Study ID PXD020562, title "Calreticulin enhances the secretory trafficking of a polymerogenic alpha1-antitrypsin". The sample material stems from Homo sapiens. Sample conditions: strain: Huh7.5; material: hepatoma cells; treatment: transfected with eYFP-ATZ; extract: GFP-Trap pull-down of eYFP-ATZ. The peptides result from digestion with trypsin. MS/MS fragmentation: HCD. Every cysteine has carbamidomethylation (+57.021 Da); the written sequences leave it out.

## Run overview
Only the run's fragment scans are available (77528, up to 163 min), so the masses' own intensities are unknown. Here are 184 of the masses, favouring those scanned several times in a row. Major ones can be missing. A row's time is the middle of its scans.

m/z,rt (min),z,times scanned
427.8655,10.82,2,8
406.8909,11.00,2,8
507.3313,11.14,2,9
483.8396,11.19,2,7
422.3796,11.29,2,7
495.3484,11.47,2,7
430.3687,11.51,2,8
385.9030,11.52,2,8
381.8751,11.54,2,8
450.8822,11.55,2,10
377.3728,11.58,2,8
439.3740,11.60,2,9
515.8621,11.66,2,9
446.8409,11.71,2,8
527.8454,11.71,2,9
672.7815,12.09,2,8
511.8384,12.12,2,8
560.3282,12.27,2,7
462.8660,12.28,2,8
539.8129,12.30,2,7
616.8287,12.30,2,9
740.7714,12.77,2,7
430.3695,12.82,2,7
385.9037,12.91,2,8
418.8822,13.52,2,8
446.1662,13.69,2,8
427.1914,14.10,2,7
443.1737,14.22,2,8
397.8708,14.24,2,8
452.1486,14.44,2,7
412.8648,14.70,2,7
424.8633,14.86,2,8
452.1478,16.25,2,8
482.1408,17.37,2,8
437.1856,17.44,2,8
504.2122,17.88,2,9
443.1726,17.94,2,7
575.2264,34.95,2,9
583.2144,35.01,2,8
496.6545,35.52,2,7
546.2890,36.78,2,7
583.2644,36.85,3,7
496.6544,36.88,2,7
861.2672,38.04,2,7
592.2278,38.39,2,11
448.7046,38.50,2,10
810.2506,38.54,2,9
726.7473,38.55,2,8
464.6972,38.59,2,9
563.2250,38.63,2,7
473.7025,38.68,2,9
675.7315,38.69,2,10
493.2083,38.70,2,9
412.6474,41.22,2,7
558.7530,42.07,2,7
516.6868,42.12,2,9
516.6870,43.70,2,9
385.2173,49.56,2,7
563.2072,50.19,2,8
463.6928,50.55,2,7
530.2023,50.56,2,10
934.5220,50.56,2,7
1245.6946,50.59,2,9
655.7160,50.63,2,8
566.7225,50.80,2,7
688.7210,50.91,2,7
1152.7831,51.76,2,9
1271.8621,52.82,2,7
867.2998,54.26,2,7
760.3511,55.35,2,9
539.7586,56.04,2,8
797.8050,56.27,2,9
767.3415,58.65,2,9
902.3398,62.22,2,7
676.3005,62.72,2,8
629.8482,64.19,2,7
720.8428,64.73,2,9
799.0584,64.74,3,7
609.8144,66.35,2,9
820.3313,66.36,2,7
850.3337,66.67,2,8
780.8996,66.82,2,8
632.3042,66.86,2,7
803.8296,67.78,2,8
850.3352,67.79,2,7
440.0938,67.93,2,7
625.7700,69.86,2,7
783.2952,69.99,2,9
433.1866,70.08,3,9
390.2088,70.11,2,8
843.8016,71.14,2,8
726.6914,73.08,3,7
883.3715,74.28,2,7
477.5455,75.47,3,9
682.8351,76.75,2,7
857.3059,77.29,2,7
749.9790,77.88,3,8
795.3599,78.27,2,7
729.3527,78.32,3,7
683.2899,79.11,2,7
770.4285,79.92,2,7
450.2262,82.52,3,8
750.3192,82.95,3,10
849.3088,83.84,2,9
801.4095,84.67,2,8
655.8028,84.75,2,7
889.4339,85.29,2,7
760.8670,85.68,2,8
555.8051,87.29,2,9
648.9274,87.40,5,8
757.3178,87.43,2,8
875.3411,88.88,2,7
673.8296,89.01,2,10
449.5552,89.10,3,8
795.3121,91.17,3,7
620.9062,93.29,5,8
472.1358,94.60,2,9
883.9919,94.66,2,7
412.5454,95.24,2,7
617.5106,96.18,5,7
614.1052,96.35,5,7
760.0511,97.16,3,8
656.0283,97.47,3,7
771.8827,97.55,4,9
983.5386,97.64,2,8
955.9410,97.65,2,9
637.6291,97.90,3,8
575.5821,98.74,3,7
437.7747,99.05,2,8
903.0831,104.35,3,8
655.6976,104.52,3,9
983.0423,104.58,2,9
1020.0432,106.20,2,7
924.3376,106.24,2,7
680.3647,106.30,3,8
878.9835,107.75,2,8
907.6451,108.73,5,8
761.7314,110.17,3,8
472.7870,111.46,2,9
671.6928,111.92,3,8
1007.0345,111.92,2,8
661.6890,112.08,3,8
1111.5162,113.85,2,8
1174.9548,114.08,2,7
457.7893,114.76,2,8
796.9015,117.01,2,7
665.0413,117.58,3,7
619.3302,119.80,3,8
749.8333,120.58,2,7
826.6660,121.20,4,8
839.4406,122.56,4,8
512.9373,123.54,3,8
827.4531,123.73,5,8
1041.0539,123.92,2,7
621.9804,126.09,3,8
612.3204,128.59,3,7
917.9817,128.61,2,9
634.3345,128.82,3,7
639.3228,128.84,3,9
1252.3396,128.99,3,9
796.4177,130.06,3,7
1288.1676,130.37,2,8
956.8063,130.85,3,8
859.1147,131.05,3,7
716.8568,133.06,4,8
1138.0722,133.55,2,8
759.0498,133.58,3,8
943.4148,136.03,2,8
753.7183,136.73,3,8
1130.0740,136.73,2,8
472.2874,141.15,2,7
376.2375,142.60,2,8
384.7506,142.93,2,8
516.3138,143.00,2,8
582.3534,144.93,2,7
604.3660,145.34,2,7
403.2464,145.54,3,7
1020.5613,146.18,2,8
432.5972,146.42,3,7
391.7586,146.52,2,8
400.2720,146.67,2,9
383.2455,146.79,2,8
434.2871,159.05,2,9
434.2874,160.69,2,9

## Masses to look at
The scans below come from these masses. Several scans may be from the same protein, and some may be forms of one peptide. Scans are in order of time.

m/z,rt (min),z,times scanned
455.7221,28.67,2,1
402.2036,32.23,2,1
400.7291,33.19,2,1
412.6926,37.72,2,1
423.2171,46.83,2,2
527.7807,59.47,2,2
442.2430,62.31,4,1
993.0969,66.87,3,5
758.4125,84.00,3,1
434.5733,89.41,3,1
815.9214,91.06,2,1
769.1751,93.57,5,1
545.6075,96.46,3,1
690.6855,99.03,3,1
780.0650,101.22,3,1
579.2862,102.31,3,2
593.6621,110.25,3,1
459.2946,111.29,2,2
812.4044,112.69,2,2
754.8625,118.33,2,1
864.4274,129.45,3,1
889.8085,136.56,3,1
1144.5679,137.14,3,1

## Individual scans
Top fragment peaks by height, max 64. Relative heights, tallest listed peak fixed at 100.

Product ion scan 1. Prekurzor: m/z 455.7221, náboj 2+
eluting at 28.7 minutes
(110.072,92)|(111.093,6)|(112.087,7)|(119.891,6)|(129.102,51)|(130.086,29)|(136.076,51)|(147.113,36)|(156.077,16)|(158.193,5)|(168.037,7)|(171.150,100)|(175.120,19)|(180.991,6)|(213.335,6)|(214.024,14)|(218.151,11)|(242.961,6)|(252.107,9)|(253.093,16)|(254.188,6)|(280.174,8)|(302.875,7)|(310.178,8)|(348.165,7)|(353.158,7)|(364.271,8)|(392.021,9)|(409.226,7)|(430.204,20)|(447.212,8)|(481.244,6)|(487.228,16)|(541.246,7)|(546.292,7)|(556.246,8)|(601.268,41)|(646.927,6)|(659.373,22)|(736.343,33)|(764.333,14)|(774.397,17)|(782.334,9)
Fragment ions: immonium R-NH3 = 112.087 | y1-H2O = 129.102 | y1-NH3 = 130.086 | immonium Y = 136.076 | y1 = 147.113 | y2 = 310.178 | b4 = 430.204 | precursor-NH3²⁺ = 447.212 | y4 = 481.244 | b5 = 487.228 | b6 = 601.268 | a7 = 736.343 | b7 = 764.333
Leading candidate: RTGDGNYK (confidence 0.95)
From: Stearoyl-CoA desaturase (SCD, O00767)

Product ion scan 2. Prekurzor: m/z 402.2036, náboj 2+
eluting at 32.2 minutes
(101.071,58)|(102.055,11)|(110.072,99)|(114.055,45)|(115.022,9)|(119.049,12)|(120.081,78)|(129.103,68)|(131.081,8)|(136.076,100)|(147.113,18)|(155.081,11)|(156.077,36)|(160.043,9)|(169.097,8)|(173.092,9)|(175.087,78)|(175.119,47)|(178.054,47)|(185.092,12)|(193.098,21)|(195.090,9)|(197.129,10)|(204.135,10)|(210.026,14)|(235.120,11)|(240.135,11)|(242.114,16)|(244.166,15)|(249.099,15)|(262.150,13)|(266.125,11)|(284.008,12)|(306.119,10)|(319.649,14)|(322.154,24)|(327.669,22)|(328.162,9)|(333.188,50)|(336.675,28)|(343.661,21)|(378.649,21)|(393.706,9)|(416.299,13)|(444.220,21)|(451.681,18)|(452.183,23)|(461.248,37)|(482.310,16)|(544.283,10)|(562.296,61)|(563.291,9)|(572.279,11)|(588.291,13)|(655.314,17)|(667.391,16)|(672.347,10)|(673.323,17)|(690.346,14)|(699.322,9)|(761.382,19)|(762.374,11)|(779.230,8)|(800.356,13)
Fragment ions: immonium Q = 101.071 | b1 = 114.055 | y1 = 175.119 | b2 = 242.114 | y3 = 333.188 | y6-H2O²⁺ = 336.675 | y4-NH3 = 444.220 | y4 = 461.248 | y5-H2O = 544.283 | y5 = 562.296 | y6-H2O = 672.347 | y6-NH3 = 673.323
Leading candidate: [Acetyl]-AQTQGTR (confidence 0.99)
From: Histone deacetylase 1 (HDAC1, Q13547)

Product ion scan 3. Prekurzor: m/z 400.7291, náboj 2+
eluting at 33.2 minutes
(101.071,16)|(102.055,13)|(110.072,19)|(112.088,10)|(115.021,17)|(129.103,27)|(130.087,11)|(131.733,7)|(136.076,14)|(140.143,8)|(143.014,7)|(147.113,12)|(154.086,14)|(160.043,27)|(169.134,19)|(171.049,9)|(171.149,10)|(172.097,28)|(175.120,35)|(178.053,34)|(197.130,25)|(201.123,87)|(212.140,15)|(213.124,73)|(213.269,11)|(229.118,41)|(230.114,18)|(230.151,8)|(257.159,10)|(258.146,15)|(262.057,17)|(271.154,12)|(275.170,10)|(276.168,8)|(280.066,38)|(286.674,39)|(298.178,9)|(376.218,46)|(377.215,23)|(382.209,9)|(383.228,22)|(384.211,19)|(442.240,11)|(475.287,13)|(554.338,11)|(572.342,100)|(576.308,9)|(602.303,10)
Fragment ions: immonium Q = 101.071 | immonium E = 102.055 | y1-H2O = 129.103 | y1-NH3 = 130.087 | y1 = 147.113 | a2 = 201.123 | b2 = 229.118 | y2-H2O = 257.159 | y2-NH3 = 258.146 | y2 = 275.170 | y5²⁺ = 286.674 | a3 = 298.178 | y3 = 376.218 | y4 = 475.287 | y5-H2O = 554.338 | y5 = 572.342
Leading candidate: VEPVTQK (confidence 0.98)
From: Band 4.1-like protein 2 (EPB41L2, O43491)

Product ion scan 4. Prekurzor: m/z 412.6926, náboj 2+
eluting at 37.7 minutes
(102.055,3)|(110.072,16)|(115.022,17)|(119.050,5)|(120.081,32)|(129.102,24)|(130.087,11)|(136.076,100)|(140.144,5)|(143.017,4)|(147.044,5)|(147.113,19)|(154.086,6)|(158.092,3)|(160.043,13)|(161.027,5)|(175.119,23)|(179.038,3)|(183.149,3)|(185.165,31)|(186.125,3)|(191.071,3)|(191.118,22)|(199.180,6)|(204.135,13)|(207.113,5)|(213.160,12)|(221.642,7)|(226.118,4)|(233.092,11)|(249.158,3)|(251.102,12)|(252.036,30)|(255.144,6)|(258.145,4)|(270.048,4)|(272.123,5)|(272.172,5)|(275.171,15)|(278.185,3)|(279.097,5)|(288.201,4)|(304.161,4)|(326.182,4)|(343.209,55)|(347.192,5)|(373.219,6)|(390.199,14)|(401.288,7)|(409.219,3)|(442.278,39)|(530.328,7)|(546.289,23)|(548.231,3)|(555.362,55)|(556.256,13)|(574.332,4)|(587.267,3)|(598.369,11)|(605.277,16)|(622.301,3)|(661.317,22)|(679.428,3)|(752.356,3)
Fragment ions: y1-H2O = 129.102 | y1-NH3 = 130.087 | immonium Y = 136.076 | y1 = 147.113 | y2-H2O = 186.125 | y2 = 204.135 | a2 = 251.102 | y3-NH3 = 258.145 | internal-DGV = 272.123 | y3 = 275.171 | b2 = 279.097 | y4 = 390.199 | y6 = 546.289 | y7 = 661.317
Leading candidate: YDGVDAGK (confidence 0.99)
From: Hydroxymethylglutaryl-CoA synthase, cytoplasmic (HMGCS1, Q01581)

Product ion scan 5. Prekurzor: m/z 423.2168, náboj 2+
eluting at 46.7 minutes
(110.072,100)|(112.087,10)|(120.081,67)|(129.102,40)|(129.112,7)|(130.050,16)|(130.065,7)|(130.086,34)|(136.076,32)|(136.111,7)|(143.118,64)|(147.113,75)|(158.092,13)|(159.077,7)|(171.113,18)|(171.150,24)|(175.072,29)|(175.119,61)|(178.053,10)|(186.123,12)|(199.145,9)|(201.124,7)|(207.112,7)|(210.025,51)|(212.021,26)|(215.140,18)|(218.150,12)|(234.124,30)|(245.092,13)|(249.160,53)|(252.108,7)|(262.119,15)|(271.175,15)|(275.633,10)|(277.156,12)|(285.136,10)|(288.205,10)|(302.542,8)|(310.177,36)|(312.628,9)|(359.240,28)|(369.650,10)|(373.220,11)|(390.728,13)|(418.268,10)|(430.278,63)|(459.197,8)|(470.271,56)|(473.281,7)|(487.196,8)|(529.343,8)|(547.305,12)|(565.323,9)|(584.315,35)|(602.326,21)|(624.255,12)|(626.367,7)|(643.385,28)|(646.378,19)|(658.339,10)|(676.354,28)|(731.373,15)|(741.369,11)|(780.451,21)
Fragment ions: immonium R-NH3 = 112.087 | immonium F = 120.081 | y1-NH3 = 158.092 | y1 = 175.119 | a2 = 234.124 | b2-NH3 = 245.092 | b2 = 262.119 | y3 = 373.220 | y4 = 470.271 | y5 = 584.315
Leading candidate: NFNPPTR (confidence 0.95)
From: Rho GTPase-activating protein 5 (ARHGAP5, Q13017)

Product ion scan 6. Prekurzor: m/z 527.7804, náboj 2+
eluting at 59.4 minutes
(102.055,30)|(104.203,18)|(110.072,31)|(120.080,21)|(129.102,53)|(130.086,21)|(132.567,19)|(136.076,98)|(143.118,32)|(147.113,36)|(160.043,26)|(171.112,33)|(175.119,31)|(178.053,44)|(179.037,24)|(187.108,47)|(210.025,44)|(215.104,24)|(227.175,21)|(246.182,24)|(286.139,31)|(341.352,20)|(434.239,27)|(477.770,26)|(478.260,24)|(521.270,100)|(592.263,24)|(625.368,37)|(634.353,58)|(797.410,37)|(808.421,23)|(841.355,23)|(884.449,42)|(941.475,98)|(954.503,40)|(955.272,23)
Fragment ions: immonium Y = 136.076 | a2 = 143.118 | b2 = 171.112 | y1 = 175.119 | y4 = 434.239 | y5 = 521.270 | y6 = 634.353 | y7 = 797.410 | y8 = 884.449 | y9 = 941.475
Leading candidate: IGSYLSASTR (confidence 0.99)
From: N-terminal kinase-like protein (SCYL1, Q96KG9)

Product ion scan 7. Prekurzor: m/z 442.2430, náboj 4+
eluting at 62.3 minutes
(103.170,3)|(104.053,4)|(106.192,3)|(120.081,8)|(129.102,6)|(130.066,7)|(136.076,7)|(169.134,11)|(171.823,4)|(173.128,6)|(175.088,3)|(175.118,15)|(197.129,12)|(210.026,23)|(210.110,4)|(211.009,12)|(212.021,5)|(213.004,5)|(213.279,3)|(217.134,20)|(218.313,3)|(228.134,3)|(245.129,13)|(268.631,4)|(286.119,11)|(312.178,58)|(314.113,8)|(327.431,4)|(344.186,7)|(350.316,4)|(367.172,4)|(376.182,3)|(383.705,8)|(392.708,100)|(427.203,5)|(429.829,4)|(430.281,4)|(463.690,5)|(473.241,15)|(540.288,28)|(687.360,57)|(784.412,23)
Fragment ions: immonium F = 120.081 | y1 = 175.118 | y5²⁺ = 344.186 | y4 = 540.288 | y5 = 687.360
Leading candidate: LQEQNIKPQFFAFR (confidence 0.45)
From: TBC1 domain family member 13 (TBC1D13, Q9NVG8), if the peptide is right

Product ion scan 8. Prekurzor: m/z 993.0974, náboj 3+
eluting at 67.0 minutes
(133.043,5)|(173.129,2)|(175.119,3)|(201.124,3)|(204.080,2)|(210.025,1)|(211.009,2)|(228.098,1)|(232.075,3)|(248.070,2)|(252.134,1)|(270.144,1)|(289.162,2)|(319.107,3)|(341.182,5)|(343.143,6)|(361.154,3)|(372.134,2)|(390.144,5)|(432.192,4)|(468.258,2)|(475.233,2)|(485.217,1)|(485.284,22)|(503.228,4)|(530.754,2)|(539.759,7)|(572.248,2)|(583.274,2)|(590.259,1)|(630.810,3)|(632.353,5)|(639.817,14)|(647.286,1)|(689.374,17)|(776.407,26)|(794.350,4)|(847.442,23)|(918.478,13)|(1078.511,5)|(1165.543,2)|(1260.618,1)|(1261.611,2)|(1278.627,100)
Fragment ions: -
Leading candidate: unknown

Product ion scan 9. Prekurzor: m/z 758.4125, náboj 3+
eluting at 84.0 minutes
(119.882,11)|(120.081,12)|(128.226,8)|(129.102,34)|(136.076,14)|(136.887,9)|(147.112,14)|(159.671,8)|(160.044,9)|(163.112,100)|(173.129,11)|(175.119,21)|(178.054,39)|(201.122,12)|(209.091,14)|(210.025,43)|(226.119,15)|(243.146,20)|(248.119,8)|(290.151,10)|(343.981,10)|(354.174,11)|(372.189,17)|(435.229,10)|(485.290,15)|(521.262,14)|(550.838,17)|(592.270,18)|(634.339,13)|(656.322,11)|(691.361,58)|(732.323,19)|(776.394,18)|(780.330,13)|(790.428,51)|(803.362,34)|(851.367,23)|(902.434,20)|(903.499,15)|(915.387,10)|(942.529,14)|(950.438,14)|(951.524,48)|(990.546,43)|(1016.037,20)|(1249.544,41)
Fragment ions: y1-H2O = 129.102 | immonium Y = 136.076 | y1 = 147.112 | b2-NH3 = 226.119 | b2 = 243.146 | b3-H2O = 354.174 | b3 = 372.189 | y5 = 521.262 | y6 = 634.339 | y7 = 691.361 | y8 = 790.428 | y9 = 903.499 | y18-H2O²⁺ = 942.529 | y18²⁺ = 951.524 | y10 = 990.546 | y19²⁺ = 1016.037
Leading candidate: NKEPRPPSYTISIVGLSGTEK (confidence 0.90)
From: Rho GTPase-activating protein 5 (ARHGAP5, Q13017)

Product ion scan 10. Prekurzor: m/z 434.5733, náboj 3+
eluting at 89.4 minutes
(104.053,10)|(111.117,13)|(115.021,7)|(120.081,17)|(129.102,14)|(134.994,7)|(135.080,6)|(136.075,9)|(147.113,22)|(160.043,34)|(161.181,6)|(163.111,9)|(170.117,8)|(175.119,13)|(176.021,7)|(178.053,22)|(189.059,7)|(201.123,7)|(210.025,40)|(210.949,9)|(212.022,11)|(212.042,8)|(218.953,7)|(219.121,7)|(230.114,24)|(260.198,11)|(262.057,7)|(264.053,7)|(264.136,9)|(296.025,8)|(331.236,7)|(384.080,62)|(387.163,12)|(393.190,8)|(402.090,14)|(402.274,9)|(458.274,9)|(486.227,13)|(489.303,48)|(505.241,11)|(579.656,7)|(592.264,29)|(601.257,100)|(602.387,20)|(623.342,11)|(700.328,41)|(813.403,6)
Fragment ions: y1-H2O = 129.102 | y1 = 147.113 | internal-SAA = 230.114 | y2 = 260.198 | y3 = 331.236 | b3 = 387.163 | y4 = 402.274 | y9²⁺ = 458.274 | b4 = 486.227 | y5 = 489.303 | b5 = 601.257 | y6 = 602.387 | b6 = 700.328 | b7 = 813.403
Leading candidate: DRDVDVLSAALK (confidence 0.99)
From: Mitochondrial potassium channel (CCDC51, Q96ER9)

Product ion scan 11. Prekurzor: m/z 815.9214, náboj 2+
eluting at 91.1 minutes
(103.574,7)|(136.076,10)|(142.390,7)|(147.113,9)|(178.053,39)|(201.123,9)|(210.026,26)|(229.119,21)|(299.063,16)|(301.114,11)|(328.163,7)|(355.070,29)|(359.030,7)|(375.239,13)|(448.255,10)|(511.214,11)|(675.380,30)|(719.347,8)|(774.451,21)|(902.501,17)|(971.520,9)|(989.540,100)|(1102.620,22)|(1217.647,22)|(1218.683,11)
Fragment ions: a2 = 201.123 | b2 = 229.119 | internal-DGQ = 301.114 | y3 = 375.239 | b5-H2O = 511.214 | y6 = 675.380 | y7 = 774.451 | y8 = 902.501 | y9-H2O = 971.520 | y9 = 989.540 | y10 = 1102.620 | y11 = 1217.647
Leading candidate: IDGQDISQVTQASLR (confidence 0.99)
From: ATP-binding cassette sub-family B member 6 (ABCB6, Q9NP58)

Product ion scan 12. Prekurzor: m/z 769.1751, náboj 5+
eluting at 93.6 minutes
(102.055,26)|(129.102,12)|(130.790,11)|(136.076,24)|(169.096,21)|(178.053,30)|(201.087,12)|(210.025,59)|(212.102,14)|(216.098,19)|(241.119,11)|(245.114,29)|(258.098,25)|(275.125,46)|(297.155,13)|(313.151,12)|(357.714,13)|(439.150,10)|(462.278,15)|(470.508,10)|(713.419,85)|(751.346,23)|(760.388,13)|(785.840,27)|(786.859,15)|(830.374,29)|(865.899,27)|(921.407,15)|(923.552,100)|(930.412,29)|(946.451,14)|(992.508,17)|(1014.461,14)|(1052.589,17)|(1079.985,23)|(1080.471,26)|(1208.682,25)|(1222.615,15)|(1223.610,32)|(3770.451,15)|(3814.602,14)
Fragment ions: immonium E = 102.055 | y1-H2O = 129.102 | immonium Y = 136.076 | internal-PA = 169.096 | internal-AE = 201.087 | internal-PN = 212.102 | internal-NT = 216.098 | b2 = 275.125 | internal-PNT = 313.151 | y8²⁺ = 462.278 | y6 = 713.419 | b14²⁺ = 751.346 | b15-H2O²⁺ = 785.840 | b16²⁺ = 830.374 | b17²⁺ = 865.899 | b18-H2O²⁺ = 921.407 | y8 = 923.552 | b18²⁺ = 930.412 | b20²⁺ = 1014.461 | y9 = 1052.589 | b21²⁺ = 1079.985 | y11 = 1208.682
Leading candidate: HHPSNKEEEGLAN[Deamidated]GSAAEPAMPNTYGVEPLPQEVLK (confidence 0.70) or HHPSN[Deamidated]KEEEGLANGSAAEPAMPNTYGVEPLPQEVLK (confidence 0.15)
From: DNA replication licensing factor MCM2 (MCM2, P49736)

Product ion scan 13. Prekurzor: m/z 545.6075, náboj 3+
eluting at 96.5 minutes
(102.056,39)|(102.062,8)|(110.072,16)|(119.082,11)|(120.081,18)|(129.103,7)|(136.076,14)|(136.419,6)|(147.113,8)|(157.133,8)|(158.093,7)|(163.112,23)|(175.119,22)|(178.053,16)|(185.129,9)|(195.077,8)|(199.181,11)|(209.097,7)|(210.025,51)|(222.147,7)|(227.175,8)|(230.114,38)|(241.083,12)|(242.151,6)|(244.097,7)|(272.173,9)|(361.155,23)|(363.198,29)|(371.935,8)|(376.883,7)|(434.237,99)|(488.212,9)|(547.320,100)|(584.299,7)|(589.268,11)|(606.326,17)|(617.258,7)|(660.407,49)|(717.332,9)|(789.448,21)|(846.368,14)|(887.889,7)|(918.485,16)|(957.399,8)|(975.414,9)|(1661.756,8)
Fragment ions: immonium E = 102.056 | internal-LA-CO = 157.133 | y1-NH3 = 158.093 | y1 = 175.119 | internal-LA = 185.129 | internal-LL-CO = 199.181 | internal-LL = 227.175 | b2 = 230.114 | b3 = 361.155 | y3 = 363.198 | y4 = 434.237 | y5 = 547.320 | b5 = 589.268 | y6 = 660.407 | b6 = 717.332 | y7 = 789.448 | b7 = 846.368 | y8 = 918.485 | b8-H2O = 957.399 | b8 = 975.414
Leading candidate: TQMLDQEELLASTR (confidence 0.99)
From: Kinesin-1 heavy chain (KIF5B, P33176)

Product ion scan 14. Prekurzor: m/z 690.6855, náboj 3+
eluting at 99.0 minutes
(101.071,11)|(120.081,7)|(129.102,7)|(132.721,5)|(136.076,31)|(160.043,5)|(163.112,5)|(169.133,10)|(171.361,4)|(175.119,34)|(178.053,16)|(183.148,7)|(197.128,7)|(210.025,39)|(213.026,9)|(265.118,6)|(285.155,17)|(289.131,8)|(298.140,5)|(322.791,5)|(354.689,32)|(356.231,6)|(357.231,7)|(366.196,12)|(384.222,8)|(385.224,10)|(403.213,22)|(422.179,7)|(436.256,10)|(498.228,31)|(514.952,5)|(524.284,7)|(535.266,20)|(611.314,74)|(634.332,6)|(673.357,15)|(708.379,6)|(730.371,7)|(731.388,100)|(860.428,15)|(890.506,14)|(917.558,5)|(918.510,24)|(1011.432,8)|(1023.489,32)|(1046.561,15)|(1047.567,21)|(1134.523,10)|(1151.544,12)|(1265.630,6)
Fragment ions: immonium Q = 101.071 | immonium Y = 136.076 | internal-PV-CO = 169.133 | y1 = 175.119 | internal-PV = 197.128 | b6²⁺ = 354.689 | y6²⁺ = 366.196 | b7²⁺ = 403.213 | y3 = 422.179 | internal-PPIQ = 436.256 | b4 = 498.228 | y4 = 535.266 | b5 = 611.314 | y5 = 634.332 | y6 = 731.388 | y7 = 860.428 | a8 = 890.506 | b8 = 918.510 | y8 = 1023.489 | b9 = 1046.561 | b9 M+1 = 1047.567 | y9-NH3 = 1134.523 | y9 = 1151.544
Leading candidate: ERPDLPPIQYEPVLCSR with an M+1 precursor (confidence 0.90)
From: Protein transport protein Sec23A (SEC23A, Q15436)

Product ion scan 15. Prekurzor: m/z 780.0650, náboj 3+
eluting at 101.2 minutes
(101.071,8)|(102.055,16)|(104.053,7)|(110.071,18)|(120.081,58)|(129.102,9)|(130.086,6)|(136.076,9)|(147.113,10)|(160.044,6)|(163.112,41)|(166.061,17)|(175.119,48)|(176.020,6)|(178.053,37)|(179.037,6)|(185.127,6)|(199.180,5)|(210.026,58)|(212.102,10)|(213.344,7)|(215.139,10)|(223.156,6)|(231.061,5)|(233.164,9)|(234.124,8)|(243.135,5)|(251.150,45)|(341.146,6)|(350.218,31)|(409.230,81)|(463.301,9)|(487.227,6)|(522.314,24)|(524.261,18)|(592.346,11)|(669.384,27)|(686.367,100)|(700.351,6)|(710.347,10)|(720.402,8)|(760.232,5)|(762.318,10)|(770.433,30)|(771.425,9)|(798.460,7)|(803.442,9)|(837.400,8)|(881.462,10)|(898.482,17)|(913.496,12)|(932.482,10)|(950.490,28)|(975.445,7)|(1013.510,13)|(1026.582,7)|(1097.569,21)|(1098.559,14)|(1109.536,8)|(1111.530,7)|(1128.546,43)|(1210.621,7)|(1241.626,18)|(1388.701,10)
Fragment ions: immonium Q = 101.071 | immonium E = 102.055 | immonium H = 110.071 | immonium F = 120.081 | y1 = 175.119 | internal-IE-CO = 215.139 | a2 = 223.156 | internal-DD = 231.061 | internal-IE = 243.135 | b2 = 251.150 | b3 = 350.218 | y3 = 409.230 | b4 = 463.301 | y4 = 522.314 | b5 = 592.346 | y5 = 669.384 | b6 = 720.402 | y6 = 770.433 | b7-H2O = 803.442 | y7-NH3 = 881.462 | y7 = 898.482 | b8-H2O = 932.482 | b8 = 950.490 | y8 = 1013.510 | b9 = 1097.569 | y9-NH3 = 1111.530 | y9 = 1128.546 | y10 = 1241.626 | y11 = 1388.701
Leading candidate: IHVIEQTEFIDDQTFLPHR (confidence 0.99)
From: Rho GTPase-activating protein 5 (ARHGAP5, Q13017)

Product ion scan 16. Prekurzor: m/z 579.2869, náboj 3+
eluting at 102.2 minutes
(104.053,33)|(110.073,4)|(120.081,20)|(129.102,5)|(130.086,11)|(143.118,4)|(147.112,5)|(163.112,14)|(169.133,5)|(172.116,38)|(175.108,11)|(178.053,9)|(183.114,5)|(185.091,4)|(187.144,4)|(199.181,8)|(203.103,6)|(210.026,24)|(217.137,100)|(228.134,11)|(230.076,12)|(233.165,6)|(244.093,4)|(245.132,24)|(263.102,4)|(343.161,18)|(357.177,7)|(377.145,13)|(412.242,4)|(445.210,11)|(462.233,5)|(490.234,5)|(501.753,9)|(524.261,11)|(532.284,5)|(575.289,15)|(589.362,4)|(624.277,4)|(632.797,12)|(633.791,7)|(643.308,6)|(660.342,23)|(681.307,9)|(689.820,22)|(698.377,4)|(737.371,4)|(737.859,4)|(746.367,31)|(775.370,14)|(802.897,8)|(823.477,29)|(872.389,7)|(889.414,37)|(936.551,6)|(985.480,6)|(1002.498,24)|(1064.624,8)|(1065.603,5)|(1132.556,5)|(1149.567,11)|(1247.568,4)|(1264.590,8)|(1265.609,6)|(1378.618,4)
Fragment ions: immonium M = 104.053 | immonium F = 120.081 | y1-H2O = 129.102 | y1-NH3 = 130.086 | y1 = 147.112 | a2 = 217.137 | internal-LN = 228.134 | internal-ND = 230.076 | internal-DQ = 244.093 | b2 = 245.132 | internal-DF = 263.102 | internal-LND = 343.161 | internal-NDF = 377.145 | y7²⁺ = 445.210 | internal-LNDF = 490.234 | y8²⁺ = 501.753 | y4 = 532.284 | y9²⁺ = 575.289 | y10²⁺ = 632.797 | y5-NH3 = 643.308 | y5 = 660.342 | y11-NH3²⁺ = 681.307 | y11²⁺ = 689.820 | b12²⁺ = 737.859 | y12²⁺ = 746.367 | y6 = 775.370 | y13²⁺ = 802.897 | y7-NH3 = 872.389 | y7 = 889.414 | y8-NH3 = 985.480 | y8 = 1002.498 | y9 = 1149.567 | y10-NH3 = 1247.568 | y10 = 1264.590
Leading candidate: MLLNDFLNDQNRDK (confidence 0.99)
From: Hydroxymethylglutaryl-CoA synthase, cytoplasmic (HMGCS1, Q01581)

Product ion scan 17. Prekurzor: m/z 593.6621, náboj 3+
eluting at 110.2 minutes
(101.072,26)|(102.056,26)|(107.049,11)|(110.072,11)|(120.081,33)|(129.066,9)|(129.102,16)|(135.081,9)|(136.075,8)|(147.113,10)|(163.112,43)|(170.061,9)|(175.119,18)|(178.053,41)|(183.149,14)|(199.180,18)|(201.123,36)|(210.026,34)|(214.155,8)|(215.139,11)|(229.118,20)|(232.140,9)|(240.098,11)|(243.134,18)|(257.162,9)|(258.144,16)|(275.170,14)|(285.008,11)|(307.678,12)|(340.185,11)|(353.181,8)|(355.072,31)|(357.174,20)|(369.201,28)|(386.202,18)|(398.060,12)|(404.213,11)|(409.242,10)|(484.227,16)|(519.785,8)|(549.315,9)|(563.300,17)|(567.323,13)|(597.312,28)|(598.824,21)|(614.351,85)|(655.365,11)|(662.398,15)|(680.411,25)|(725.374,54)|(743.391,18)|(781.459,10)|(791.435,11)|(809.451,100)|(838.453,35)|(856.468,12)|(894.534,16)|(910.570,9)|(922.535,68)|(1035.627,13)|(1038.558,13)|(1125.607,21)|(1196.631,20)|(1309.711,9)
Fragment ions: immonium Q = 101.072 | immonium E = 102.056 | immonium H = 110.072 | y1 = 175.119 | a2 = 201.123 | b2 = 229.118 | y2 = 232.140 | b3 = 357.174 | y3 = 369.201 | y4 = 484.227 | y9²⁺ = 519.785 | y10²⁺ = 563.300 | y5 = 597.312 | y11²⁺ = 598.824 | y12²⁺ = 655.365 | y6 = 725.374 | y7 = 838.453 | y9 = 1038.558 | y10 = 1125.607 | y11 = 1196.631 | y12 = 1309.711
Leading candidate: VEQLLASSLLQLDHGR (confidence 0.99)
From: Rho GTPase-activating protein 5 (ARHGAP5, Q13017)

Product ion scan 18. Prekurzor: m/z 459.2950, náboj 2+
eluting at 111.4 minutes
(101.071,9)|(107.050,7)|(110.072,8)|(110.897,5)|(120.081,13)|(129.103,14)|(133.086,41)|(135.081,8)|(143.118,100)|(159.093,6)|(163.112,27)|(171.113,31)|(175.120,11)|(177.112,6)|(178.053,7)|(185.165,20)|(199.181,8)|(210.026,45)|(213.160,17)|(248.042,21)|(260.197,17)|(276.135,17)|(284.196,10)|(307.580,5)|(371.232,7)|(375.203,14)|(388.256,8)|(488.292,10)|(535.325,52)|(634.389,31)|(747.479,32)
Fragment ions: immonium Q = 101.071 | immonium F = 120.081 | y1-H2O = 129.103 | a2 = 143.118 | b2 = 171.113 | internal-LV-CO = 185.165 | internal-LV = 213.160 | y2 = 260.197 | internal-FQ = 276.135 | b3 = 284.196 | y3-NH3 = 371.232 | internal-VFQ = 375.203 | y3 = 388.256 | y4 = 535.325 | y5 = 634.389 | y6 = 747.479
Leading candidate: GILVFQLK (confidence 0.99)
From: Afadin (AFDN, P55196)

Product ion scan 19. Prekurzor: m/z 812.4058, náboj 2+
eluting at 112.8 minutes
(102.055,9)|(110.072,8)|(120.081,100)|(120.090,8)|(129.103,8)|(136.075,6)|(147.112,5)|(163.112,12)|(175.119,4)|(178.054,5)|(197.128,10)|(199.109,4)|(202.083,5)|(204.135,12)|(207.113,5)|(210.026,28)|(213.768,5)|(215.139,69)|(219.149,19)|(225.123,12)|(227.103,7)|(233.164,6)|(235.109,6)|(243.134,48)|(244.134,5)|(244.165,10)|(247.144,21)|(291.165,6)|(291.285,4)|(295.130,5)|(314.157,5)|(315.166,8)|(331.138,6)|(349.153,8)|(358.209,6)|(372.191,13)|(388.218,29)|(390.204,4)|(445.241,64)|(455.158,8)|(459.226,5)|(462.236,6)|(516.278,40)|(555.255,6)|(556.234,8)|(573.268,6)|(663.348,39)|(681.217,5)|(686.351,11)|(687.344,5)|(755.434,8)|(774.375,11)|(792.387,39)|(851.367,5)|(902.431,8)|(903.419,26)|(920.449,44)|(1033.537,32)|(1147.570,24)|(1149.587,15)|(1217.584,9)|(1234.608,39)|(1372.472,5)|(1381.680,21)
Fragment ions: a1 = 102.055 | immonium F = 120.081 | y1-H2O = 129.103 | y1 = 147.112 | internal-SN = 202.083 | y2 = 204.135 | internal-FS-CO = 207.113 | a2 = 215.139 | b2-H2O = 225.123 | internal-FS = 235.109 | b2 = 243.134 | y3 = 291.165 | internal-SNL = 315.166 | internal-FSN-H2O = 331.138 | internal-FSN = 349.153 | b3-H2O = 372.191 | y4 = 388.218 | b3 = 390.204 | y5 = 445.241 | b4-H2O = 459.226 | internal-LFSN = 462.236 | y6 = 516.278 | b5-H2O = 573.268 | y7 = 663.348 | b6-H2O = 686.351 | b6-NH3 = 687.344 | y8-H2O = 774.375 | y8 = 792.387 | y9-H2O = 902.431 | y9-NH3 = 903.419 | y9 = 920.449 | y10 = 1033.537 | y11 = 1147.570 | y12-NH3 = 1217.584 | y12 = 1234.608 | y13 = 1381.680
Leading candidate: ELFSNLQEFAGPSGK (confidence 0.99)
From: Thiol S-methyltransferase TMT1A (TMT1A, Q9H8H3)

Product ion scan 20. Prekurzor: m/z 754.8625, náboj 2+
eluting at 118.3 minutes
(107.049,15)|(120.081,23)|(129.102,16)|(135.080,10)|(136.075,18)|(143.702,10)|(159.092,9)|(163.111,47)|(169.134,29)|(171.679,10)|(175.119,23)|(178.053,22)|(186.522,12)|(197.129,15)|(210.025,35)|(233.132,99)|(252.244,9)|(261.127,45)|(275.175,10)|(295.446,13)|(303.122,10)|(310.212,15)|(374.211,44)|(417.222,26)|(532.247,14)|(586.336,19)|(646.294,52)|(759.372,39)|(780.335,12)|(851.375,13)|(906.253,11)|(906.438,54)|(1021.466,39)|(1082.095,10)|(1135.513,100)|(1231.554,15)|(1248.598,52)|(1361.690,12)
Fragment ions: immonium F = 120.081 | y1 = 175.119 | b2-CH4SO = 197.129 | a2 = 233.132 | b2 = 261.127 | b3-CH4SO = 310.212 | b3 = 374.211 | y3 = 417.222 | y4 = 532.247 | y5 = 646.294 | y6 = 759.372 | y7 = 906.438 | y8 = 1021.466 | y9 = 1135.513 | y10-NH3 = 1231.554 | y10 = 1248.598 | y11 = 1361.690
Leading candidate: M[Oxidation]LLNDFLNDQNR (confidence 0.99)
From: Hydroxymethylglutaryl-CoA synthase, cytoplasmic (HMGCS1, Q01581)

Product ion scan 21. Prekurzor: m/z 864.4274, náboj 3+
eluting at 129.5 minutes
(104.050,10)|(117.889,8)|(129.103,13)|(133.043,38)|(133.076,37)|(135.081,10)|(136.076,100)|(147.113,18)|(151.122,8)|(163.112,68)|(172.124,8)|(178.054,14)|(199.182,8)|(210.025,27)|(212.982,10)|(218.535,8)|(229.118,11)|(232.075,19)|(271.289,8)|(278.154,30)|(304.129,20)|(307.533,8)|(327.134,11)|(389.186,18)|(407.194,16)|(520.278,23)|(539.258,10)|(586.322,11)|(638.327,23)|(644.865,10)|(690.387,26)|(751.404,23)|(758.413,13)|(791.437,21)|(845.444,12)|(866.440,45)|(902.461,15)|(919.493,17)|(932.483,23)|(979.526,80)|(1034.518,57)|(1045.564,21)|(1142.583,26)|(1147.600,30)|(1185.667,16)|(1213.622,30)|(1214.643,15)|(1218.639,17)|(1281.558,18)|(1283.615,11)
Fragment ions: immonium M = 104.050 | y1-H2O = 129.103 | immonium C(cam) = 133.043 | immonium Y = 136.076 | y1 = 147.113 | internal-ID = 229.118 | internal-AC = 232.075 | y2 = 278.154 | y3-H2O = 389.186 | y3 = 407.194 | y4 = 520.278 | b6 = 539.258 | b7 = 638.327 | y6 = 690.387 | b8 = 751.404 | y7 = 791.437 | b9 = 866.440 | y8-NH3 = 902.461 | y8 = 919.493 | b10 = 979.526 | y9 = 1034.518 | b11 = 1142.583 | y10 = 1147.600 | b12 = 1213.622 | y11 = 1218.639
Leading candidate: AATTGHVIDIYACALDQTGLLEMK (confidence 0.90)
From: Protein transport protein Sec23A (SEC23A, Q15436)

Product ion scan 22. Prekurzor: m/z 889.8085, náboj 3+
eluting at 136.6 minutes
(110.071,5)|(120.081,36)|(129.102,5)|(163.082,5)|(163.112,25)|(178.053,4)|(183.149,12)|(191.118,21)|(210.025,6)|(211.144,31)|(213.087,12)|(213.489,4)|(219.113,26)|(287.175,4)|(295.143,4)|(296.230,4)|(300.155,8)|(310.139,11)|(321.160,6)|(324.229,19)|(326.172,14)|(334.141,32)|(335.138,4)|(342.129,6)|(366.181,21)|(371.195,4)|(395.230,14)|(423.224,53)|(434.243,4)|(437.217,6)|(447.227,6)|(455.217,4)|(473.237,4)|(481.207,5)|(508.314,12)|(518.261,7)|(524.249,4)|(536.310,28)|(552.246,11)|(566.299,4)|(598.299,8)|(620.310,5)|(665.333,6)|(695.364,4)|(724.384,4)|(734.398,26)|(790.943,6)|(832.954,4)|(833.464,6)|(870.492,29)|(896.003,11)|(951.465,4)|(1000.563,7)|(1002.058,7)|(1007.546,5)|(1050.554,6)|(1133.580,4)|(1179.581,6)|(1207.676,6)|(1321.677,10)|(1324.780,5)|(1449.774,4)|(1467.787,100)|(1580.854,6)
Fragment ions: immonium H = 110.071 | immonium F = 120.081 | y1-H2O = 129.102 | internal-LP-CO = 183.149 | a2 = 191.118 | internal-LP = 211.144 | internal-PD = 213.087 | b2 = 219.113 | internal-FF = 295.143 | internal-ADL = 300.155 | internal-PDP = 310.139 | internal-PLI = 324.229 | internal-DLP = 326.172 | internal-FAD = 334.141 | b3 = 366.181 | internal-LPDP = 423.224 | b4 = 437.217 | internal-FADL = 447.227 | internal-FFAD = 481.207 | a5 = 524.249 | internal-PDPLI = 536.310 | b5 = 552.246 | internal-PYSLH = 598.299 | b6 = 665.333 | y13²⁺ = 734.398 | y14²⁺ = 790.943 | y8 = 870.492 | y16²⁺ = 896.003 | y18²⁺ = 1002.058 | y9 = 1007.546 | y11 = 1207.676 | y13-H2O = 1449.774 | y13 = 1467.787 | y14 = 1580.854
Leading candidate: AFFADLPDPLIPYSLHPELLEAAK (confidence 0.90)
From: Rho GTPase-activating protein 5 (ARHGAP5, Q13017)

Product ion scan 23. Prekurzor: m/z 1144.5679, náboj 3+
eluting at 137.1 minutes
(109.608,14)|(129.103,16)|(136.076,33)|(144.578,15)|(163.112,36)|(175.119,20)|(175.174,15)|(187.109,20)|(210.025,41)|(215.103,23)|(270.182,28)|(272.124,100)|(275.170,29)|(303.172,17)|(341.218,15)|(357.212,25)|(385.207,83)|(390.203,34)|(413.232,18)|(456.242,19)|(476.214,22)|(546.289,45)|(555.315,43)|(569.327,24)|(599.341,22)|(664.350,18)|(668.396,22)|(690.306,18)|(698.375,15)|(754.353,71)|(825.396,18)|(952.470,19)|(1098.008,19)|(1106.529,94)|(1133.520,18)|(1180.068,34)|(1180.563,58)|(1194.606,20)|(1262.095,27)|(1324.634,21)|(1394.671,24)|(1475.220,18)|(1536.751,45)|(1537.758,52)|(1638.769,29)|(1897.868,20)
Compared with scan 4, the neutral mass is about 2607.31 Da heavier. Recurring here: that scan's y3, y4 and y6.
Fragment ions: y1-H2O = 129.103 | immonium Y = 136.076 | a2 = 187.109 | b2 = 215.103 | internal-VGI = 270.182 | b3 = 272.124 | y3 = 275.170 | internal-GIVA = 341.218 | a4 = 357.212 | b4 = 385.207 | y4 = 390.203 | internal-PSQY = 476.214 | y6 = 546.289 | b6 = 555.315 | b7 = 668.396 | internal-PSQYVD = 690.306 | y9 = 952.470 | y20-NH3²⁺ = 1098.008 | y20²⁺ = 1106.529 | y21²⁺ = 1180.068 | y21²⁺ M+1 = 1180.563 | y11 = 1194.606 | y13 = 1394.671
Leading candidate: DVGIVALEIYFPSQYVDQAELEKYDGVDAGK (confidence 0.90)
From: Hydroxymethylglutaryl-CoA synthase, cytoplasmic (HMGCS1, Q01581)

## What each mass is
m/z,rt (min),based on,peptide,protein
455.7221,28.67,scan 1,RTGDGNYK,SCD
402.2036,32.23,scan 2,[Acetyl]-AQTQGTR,HDAC1
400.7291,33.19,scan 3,VEPVTQK,EPB41L2
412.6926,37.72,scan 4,YDGVDAGK,HMGCS1
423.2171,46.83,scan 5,NFNPPTR,ARHGAP5
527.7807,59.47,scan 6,IGSYLSASTR,SCYL1
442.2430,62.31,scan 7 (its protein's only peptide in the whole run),LQEQNIKPQFFAFR (only a guess),"TBC1D13, if the peptide is right (rests on one peptide)"
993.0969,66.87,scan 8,unknown,-
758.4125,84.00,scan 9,NKEPRPPSYTISIVGLSGTEK,ARHGAP5
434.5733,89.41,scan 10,DRDVDVLSAALK,CCDC51
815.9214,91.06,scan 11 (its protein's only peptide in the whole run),IDGQDISQVTQASLR,ABCB6 (rests on one peptide)
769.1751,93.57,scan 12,HHPSNKEEEGLAN[Deamidated]GSAAEPAMPNTYGVEPLPQEVLK (site uncertain),MCM2
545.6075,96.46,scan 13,TQMLDQEELLASTR,KIF5B
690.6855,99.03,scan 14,ERPDLPPIQYEPVLCSR with an M+1 precursor,SEC23A
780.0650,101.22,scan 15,IHVIEQTEFIDDQTFLPHR,ARHGAP5
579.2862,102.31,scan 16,MLLNDFLNDQNRDK,HMGCS1
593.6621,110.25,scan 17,VEQLLASSLLQLDHGR,ARHGAP5
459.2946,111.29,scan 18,GILVFQLK,AFDN
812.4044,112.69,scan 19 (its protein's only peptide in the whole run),ELFSNLQEFAGPSGK,TMT1A (rests on one peptide)
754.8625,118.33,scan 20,M[Oxidation]LLNDFLNDQNR,HMGCS1
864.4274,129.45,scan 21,AATTGHVIDIYACALDQTGLLEMK,SEC23A
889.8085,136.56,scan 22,AFFADLPDPLIPYSLHPELLEAAK,ARHGAP5
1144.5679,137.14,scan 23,DVGIVALEIYFPSQYVDQAELEKYDGVDAGK,HMGCS1

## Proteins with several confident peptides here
- Scans 4, 16, 20 and 23: 4 peptides of Hydroxymethylglutaryl-CoA synthase, cytoplasmic (HMGCS1, Q01581). These scans cover residues 16-46 and 278-291 of its 520 residues.
- Scans 5, 9, 15, 17 and 22: 5 peptides of Rho GTPase-activating protein 5 (ARHGAP5, Q13017). These scans cover residues 5-25, 90-108, 568-583, 1246-1252 and 1336-1359 of its 1502 residues.
- Scans 14 and 21: 2 peptides of Protein transport protein Sec23A (SEC23A, Q15436). These scans cover residues 47-63 and 338-361 of its 765 residues.